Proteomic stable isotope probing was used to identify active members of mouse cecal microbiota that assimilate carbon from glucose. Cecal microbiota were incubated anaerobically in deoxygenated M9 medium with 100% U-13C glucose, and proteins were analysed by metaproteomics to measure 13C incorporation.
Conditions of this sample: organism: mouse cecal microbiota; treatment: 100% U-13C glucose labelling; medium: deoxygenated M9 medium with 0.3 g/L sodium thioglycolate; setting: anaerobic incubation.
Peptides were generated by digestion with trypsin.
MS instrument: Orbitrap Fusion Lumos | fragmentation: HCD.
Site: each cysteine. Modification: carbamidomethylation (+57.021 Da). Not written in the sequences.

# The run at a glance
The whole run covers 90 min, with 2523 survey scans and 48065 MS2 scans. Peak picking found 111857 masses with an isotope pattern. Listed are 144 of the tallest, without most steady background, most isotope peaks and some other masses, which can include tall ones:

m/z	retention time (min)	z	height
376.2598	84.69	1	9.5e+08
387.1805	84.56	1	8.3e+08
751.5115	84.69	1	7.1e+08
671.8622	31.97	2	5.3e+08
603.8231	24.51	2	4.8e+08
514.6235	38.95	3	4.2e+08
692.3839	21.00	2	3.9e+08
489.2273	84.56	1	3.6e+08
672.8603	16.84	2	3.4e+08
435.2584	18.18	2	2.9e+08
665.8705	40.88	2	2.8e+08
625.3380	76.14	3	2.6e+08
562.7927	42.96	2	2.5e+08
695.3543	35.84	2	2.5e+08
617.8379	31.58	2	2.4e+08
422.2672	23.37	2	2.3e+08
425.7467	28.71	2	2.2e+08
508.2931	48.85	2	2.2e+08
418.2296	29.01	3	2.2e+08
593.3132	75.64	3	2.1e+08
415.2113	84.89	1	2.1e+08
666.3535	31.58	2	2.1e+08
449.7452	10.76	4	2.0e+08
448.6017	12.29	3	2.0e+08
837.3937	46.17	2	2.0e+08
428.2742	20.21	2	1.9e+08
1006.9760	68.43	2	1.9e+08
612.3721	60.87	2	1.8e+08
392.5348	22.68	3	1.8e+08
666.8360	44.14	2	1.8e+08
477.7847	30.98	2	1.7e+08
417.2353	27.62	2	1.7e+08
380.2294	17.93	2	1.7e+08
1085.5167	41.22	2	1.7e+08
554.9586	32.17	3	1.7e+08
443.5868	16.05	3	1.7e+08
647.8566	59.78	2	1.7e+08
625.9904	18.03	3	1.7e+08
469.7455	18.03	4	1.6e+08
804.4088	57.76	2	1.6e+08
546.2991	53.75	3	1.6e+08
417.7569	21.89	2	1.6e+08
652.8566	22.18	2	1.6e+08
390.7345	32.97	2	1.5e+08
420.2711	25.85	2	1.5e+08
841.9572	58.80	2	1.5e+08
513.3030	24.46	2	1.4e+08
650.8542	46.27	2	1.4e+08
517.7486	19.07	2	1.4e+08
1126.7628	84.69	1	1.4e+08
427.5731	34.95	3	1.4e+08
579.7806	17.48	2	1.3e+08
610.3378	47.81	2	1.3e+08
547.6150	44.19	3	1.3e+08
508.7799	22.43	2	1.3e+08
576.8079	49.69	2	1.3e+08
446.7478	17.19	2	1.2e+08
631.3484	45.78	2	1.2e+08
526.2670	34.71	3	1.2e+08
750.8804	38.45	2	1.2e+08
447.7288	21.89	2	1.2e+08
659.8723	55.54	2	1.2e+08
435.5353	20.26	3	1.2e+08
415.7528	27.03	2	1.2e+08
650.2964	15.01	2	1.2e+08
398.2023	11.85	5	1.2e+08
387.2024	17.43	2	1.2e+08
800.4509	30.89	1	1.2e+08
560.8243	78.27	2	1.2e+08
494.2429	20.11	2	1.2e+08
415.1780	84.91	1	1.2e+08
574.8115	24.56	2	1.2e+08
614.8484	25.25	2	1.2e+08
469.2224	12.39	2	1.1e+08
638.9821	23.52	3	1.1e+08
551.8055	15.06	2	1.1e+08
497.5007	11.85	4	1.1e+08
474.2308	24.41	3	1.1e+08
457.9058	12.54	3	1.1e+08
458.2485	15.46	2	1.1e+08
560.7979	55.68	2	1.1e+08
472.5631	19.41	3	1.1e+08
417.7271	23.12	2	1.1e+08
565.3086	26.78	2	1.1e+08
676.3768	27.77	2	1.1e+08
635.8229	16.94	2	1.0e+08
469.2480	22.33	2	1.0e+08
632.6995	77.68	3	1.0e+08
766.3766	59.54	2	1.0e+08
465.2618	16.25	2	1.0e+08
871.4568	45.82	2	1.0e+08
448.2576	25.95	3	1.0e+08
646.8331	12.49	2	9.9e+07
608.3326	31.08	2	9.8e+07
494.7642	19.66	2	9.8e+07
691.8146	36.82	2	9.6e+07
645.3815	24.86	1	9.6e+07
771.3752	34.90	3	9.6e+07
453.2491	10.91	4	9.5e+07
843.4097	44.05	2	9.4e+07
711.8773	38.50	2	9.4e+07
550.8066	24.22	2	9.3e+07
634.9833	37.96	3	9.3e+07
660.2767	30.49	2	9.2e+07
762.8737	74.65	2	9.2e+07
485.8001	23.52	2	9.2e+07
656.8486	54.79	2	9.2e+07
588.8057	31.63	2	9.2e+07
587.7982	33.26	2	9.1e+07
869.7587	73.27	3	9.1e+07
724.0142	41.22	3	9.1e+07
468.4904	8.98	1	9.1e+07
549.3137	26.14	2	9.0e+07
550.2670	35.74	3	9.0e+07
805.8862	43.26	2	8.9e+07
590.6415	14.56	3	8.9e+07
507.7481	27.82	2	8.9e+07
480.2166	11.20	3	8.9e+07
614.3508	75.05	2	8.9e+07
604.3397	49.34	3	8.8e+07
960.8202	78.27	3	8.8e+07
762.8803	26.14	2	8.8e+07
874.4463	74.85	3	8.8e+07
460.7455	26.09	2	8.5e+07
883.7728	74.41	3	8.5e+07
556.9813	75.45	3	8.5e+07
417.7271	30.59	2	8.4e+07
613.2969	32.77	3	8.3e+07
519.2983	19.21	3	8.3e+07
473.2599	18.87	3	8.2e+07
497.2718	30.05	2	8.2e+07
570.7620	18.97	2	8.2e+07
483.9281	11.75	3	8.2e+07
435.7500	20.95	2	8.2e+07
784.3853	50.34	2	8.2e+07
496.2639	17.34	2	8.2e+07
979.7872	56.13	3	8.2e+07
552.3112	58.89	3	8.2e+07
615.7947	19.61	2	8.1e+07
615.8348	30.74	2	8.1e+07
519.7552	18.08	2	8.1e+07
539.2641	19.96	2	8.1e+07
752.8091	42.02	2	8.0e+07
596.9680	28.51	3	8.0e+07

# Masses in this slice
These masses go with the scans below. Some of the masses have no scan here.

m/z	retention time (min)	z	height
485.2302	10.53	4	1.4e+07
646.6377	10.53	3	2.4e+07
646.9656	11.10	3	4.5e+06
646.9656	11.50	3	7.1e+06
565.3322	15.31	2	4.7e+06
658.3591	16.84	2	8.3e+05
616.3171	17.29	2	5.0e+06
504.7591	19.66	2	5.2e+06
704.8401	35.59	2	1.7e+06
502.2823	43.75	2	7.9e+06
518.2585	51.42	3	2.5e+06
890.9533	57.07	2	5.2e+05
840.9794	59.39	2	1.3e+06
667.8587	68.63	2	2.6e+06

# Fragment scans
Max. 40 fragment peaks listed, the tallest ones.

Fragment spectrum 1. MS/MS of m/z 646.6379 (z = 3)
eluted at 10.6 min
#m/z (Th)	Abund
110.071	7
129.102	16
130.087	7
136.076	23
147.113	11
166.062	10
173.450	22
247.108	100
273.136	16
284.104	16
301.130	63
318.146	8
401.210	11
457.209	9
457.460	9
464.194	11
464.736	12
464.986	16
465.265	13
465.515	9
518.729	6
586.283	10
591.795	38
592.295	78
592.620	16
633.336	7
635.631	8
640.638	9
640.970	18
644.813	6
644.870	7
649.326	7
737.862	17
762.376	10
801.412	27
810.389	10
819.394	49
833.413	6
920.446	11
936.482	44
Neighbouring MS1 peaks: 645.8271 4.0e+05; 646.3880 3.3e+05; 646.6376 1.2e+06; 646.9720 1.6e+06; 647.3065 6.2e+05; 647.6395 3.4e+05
Peak labels:
301.130 b2
819.394 y15++
801.412 y7
136.076 immonium Y
640.970 precursor-NH3+++
737.862 y14++
273.136 a2
129.102 y1-H2O
464.194 b3
401.210 y7++
147.113 y1
810.389 y15-H2O++
640.638 precursor-H2O+++
110.071 immonium H
130.087 y1-NH3
518.729 b9++
Potential peptides: {"YHYSSLNNGTPKEENGK": 0.90}

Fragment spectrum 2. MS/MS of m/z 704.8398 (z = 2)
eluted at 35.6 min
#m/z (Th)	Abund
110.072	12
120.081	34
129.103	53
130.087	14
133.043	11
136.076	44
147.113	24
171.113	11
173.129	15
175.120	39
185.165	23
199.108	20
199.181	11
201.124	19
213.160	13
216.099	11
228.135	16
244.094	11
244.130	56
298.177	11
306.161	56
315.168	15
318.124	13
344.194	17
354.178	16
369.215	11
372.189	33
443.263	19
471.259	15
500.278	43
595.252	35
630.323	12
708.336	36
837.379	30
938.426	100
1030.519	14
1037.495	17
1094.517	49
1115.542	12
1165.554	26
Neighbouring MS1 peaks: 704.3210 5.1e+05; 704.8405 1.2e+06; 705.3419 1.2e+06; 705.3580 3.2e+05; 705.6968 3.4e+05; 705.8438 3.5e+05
Peak labels:
938.426 y8
306.161 y2
244.130 b3
1094.517 y10
175.120 y1
708.336 y6
595.252 y5
372.189 b5
837.379 y7
1165.554 y11
201.124 internal-VT
443.263 a6
1037.495 y9
344.194 a5
354.178 b5-H2O
228.135 internal-GVA
173.129 internal-VT-CO
315.168 b4
471.259 b6
171.113 internal-VA
Potential peptides: {"SGVAGVTEISSDMR": 0.99}

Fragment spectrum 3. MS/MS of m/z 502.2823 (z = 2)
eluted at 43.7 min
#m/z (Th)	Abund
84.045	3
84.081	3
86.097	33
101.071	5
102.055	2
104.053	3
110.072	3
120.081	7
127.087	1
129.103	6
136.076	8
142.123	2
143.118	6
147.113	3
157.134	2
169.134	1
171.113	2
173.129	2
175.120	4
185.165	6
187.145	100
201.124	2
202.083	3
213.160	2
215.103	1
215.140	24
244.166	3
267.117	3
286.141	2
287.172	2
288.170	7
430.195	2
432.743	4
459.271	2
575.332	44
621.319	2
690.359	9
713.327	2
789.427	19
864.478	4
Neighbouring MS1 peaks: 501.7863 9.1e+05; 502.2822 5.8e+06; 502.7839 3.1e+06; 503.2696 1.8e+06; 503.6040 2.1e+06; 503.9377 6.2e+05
Peak labels:
187.145 a2
575.332 y5
86.097 immonium L/I
215.140 b2
789.427 y7
690.359 y6
288.170 y5++
120.081 immonium F
185.165 internal-IV-CO
175.120 y1
213.160 internal-IV
215.103 internal-VD
Potential peptides: {"TIVDPFVGR": 0.98}

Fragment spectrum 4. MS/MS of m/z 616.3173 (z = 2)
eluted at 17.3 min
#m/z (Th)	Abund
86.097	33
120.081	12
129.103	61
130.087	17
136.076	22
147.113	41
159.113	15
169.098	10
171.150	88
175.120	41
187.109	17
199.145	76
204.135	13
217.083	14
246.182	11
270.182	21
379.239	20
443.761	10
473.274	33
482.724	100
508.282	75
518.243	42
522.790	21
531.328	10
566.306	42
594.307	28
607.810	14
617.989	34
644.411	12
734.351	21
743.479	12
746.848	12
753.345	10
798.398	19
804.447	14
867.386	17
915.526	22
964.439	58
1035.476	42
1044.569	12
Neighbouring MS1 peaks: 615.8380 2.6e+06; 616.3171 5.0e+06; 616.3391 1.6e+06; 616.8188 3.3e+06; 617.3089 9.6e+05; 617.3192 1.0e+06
Peak labels:
508.282 y8++
175.120 y1
86.097 immonium L/I
379.239 y6++
607.810 precursor-NH3++
217.083 b2
443.761 y7++
Potential peptides: {"TDEEARELLR": 0.75}

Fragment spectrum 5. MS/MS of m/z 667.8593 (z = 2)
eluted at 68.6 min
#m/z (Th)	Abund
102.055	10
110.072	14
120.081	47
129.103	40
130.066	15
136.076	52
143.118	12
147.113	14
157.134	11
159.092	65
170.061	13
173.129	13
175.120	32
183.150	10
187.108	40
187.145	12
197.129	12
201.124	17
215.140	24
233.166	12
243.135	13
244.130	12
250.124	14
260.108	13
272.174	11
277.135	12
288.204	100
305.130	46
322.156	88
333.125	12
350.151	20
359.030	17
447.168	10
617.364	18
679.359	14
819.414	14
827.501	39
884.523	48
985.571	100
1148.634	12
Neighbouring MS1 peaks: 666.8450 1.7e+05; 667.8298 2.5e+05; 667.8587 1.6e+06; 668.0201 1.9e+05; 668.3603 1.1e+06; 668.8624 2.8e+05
Peak labels:
985.571 y9
288.204 y2
322.156 a2
159.092 immonium W
136.076 immonium Y
884.523 y8
827.501 y7
175.120 y1
215.140 internal-LT
350.151 b2
617.364 y5
819.414 b7
187.145 internal-LT-CO
1148.634 y10
197.129 internal-LT-H2O
Potential peptides: {"WYTGPLTLDIR": 0.99}

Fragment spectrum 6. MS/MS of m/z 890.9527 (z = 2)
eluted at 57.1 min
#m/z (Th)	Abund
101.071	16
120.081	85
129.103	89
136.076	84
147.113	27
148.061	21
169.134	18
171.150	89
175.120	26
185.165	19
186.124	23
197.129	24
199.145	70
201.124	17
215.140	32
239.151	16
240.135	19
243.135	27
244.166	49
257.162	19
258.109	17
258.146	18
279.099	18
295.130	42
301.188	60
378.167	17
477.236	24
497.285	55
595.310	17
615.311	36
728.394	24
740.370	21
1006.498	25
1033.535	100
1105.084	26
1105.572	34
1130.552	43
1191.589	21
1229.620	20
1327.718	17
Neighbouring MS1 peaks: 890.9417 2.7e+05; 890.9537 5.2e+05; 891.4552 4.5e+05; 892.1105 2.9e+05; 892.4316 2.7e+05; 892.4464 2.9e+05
Peak labels:
171.150 a2
120.081 immonium F
136.076 immonium Y
199.145 b2
295.130 y2
477.236 b4
148.061 y1
1191.589 y11
378.167 internal-VYD
595.310 internal-PPGTIE
Potential peptides: {"VVYDLSSKPPGTIEFE": 0.85}

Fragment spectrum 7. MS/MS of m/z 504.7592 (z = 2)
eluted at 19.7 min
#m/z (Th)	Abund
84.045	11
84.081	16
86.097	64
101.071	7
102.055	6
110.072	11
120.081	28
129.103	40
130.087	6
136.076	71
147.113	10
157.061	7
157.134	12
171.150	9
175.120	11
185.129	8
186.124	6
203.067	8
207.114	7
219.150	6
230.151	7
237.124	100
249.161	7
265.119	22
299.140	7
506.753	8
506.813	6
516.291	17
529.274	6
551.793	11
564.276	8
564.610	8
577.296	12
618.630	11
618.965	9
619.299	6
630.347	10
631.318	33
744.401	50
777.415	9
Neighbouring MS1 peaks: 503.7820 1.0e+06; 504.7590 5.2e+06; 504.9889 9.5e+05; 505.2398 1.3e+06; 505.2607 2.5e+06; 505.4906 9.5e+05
Peak labels:
237.124 a2
136.076 immonium Y
86.097 immonium L/I
744.401 y6
631.318 y5
265.119 b2
516.291 y4
175.120 y1
Potential peptides: {"TYIDNLNR": 0.98}

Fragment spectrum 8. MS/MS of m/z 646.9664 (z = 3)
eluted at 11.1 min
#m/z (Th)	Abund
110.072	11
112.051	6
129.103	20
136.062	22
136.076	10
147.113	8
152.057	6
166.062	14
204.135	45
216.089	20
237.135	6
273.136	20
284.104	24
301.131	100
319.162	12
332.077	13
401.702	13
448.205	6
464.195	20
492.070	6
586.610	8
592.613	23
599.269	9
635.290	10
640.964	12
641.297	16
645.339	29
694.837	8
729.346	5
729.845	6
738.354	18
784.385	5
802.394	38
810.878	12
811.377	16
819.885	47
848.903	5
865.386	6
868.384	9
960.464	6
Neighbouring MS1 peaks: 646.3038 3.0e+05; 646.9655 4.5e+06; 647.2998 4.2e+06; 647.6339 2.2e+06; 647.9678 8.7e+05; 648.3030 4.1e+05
Compared with scan 1, this peptide measures about 0.99 Da heavier. The peaks in common include that scan's b2, b3 and y1. Shifted by that mass, divided by the ion's charge: scan 1's y7 to 802.394, y7++ to 401.702, y14++ to 738.354, y15++ to 819.885.
Peak labels:
301.131 b2
819.885 y15++
204.135 y2
802.394 y7
592.613 y16+++
273.136 a2
464.195 b3
129.103 y1-H2O
738.354 y14++
811.377 y15-NH3++
641.297 precursor-NH3+++
401.702 y7++
319.162 y3
810.878 b14++
640.964 precursor-H2O+++
110.072 immonium H
136.076 immonium Y
868.384 b15++
599.269 internal-PKEEN(+0.98)
147.113 y1
694.837 y13++
960.464 y9
729.845 y14-NH3++
448.205 y4
865.386 b7
729.346 y14-H2O++
784.385 y7-H2O
Potential peptides: {"YHYSSLNNGTPKEEN(+0.98)GK": 0.99}

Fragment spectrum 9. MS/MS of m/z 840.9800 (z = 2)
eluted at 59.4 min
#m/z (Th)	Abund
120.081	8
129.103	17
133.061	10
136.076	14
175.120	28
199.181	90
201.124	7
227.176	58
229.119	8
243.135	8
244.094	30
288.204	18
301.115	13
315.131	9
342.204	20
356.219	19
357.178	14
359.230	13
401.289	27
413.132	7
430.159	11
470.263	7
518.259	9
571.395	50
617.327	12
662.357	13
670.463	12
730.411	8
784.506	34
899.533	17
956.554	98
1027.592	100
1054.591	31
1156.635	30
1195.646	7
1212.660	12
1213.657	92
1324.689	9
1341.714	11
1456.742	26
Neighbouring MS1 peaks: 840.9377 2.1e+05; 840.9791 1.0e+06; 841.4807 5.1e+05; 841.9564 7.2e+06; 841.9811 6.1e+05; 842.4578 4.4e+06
Peak labels:
199.181 a2
227.176 b2
1054.591 y9
356.219 b3
129.103 y1-H2O
617.327 y5
1212.660 y11
518.259 y4
730.411 y6
470.263 y8-H2O++
1195.646 y11-NH3
Potential peptides: {"LLELGTPNIIVQNEK": 0.99}

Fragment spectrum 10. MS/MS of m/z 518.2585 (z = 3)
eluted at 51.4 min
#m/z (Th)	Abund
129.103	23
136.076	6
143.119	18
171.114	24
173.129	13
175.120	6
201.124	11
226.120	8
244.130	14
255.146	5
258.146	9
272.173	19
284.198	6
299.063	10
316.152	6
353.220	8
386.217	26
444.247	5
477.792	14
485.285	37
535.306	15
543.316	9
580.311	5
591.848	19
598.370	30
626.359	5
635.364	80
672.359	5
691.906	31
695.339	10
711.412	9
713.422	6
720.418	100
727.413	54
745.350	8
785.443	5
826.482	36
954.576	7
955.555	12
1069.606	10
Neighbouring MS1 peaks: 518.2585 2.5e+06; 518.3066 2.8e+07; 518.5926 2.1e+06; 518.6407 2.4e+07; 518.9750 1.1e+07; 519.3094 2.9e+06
Peak labels:
695.339 y5
745.350 b7
136.076 immonium Y
175.120 y1
580.311 y4
Potential peptides: {"STGRDDLLDYIER": 0.75}
Looks chimeric with: LGLSLDKVEIVNPR, 3+, precursor 518.31. Ions: b2 171.114, y2 272.173, b3 284.198, y3 386.217, y4 485.285, y5 598.370, y6 727.413, y7 826.482, y8 954.576, y9 1069.606

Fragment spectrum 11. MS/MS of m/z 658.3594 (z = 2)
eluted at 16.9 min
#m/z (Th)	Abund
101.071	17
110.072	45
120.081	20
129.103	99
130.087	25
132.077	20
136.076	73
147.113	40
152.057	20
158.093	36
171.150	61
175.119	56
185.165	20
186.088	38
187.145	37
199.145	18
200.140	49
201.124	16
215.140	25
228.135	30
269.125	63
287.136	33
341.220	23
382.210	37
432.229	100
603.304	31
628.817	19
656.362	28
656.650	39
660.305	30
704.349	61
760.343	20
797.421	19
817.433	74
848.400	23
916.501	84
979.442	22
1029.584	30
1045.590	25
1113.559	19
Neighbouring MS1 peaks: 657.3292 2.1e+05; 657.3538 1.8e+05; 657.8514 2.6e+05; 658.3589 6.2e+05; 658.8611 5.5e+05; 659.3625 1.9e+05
Peak labels:
916.501 y7
817.433 y6
136.076 immonium Y
269.125 b3-H2O
704.349 y5
175.119 y1
110.072 immonium H
186.088 b2
382.210 b4-H2O
187.145 internal-TI-CO
158.093 a2
287.136 b3
603.304 y4
1029.584 y8
215.140 internal-TI
101.071 immonium Q
Potential peptides: {"NATIVITHYQR": 0.99}

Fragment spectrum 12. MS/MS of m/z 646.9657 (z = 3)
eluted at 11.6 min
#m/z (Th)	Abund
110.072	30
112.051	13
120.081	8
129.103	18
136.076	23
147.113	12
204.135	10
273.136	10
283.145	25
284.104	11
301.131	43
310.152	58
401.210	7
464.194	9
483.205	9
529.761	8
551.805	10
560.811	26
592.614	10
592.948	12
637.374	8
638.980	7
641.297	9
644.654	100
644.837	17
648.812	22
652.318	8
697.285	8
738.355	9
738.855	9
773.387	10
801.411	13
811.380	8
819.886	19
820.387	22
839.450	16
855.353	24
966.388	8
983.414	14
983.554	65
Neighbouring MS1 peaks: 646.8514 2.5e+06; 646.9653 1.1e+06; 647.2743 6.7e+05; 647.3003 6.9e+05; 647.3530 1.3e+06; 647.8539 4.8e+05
Same precursor as scan 8 and at about the same time. A modification may sit on another residue here, which would move the fragments between the two sites. Recurring here: that scan's b2, b3, y1, y2, y14++, y15++ and y16+++.
Peak labels:
301.131 b2
110.072 immonium H
136.076 immonium Y
820.387 y15++ M+1
819.886 y15++
129.103 y1-H2O
801.411 y7
592.948 y16+++ M+1
147.113 y1
204.135 y2
273.136 a2
592.614 y16+++
464.194 b3
641.297 precursor-NH3+++
738.855 y14++ M+1
738.355 y14++
811.380 y15-NH3++
401.210 y7++
Potential peptides: {"YHYSSLNN(+0.98)GTPKEENGK": 0.70, "YHYSSLN(+0.98)NGTPKEENGK": 0.15}

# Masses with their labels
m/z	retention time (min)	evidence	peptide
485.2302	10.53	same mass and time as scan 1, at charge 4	YHYSSLNNGTPKEENGK
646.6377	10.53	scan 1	YHYSSLNNGTPKEENGK
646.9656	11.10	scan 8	YHYSSLNNGTPKEEN(+0.98)GK
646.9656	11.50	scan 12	YHYSSLNN(+0.98)GTPKEENGK (site uncertain)
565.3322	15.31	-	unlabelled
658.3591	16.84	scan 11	NATIVITHYQR
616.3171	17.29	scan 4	TDEEARELLR (uncertain)
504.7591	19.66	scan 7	TYIDNLNR
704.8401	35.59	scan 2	SGVAGVTEISSDMR
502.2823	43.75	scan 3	TIVDPFVGR
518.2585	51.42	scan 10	STGRDDLLDYIER (uncertain)
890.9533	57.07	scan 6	VVYDLSSKPPGTIEFE
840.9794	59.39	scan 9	LLELGTPNIIVQNEK
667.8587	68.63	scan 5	WYTGPLTLDIR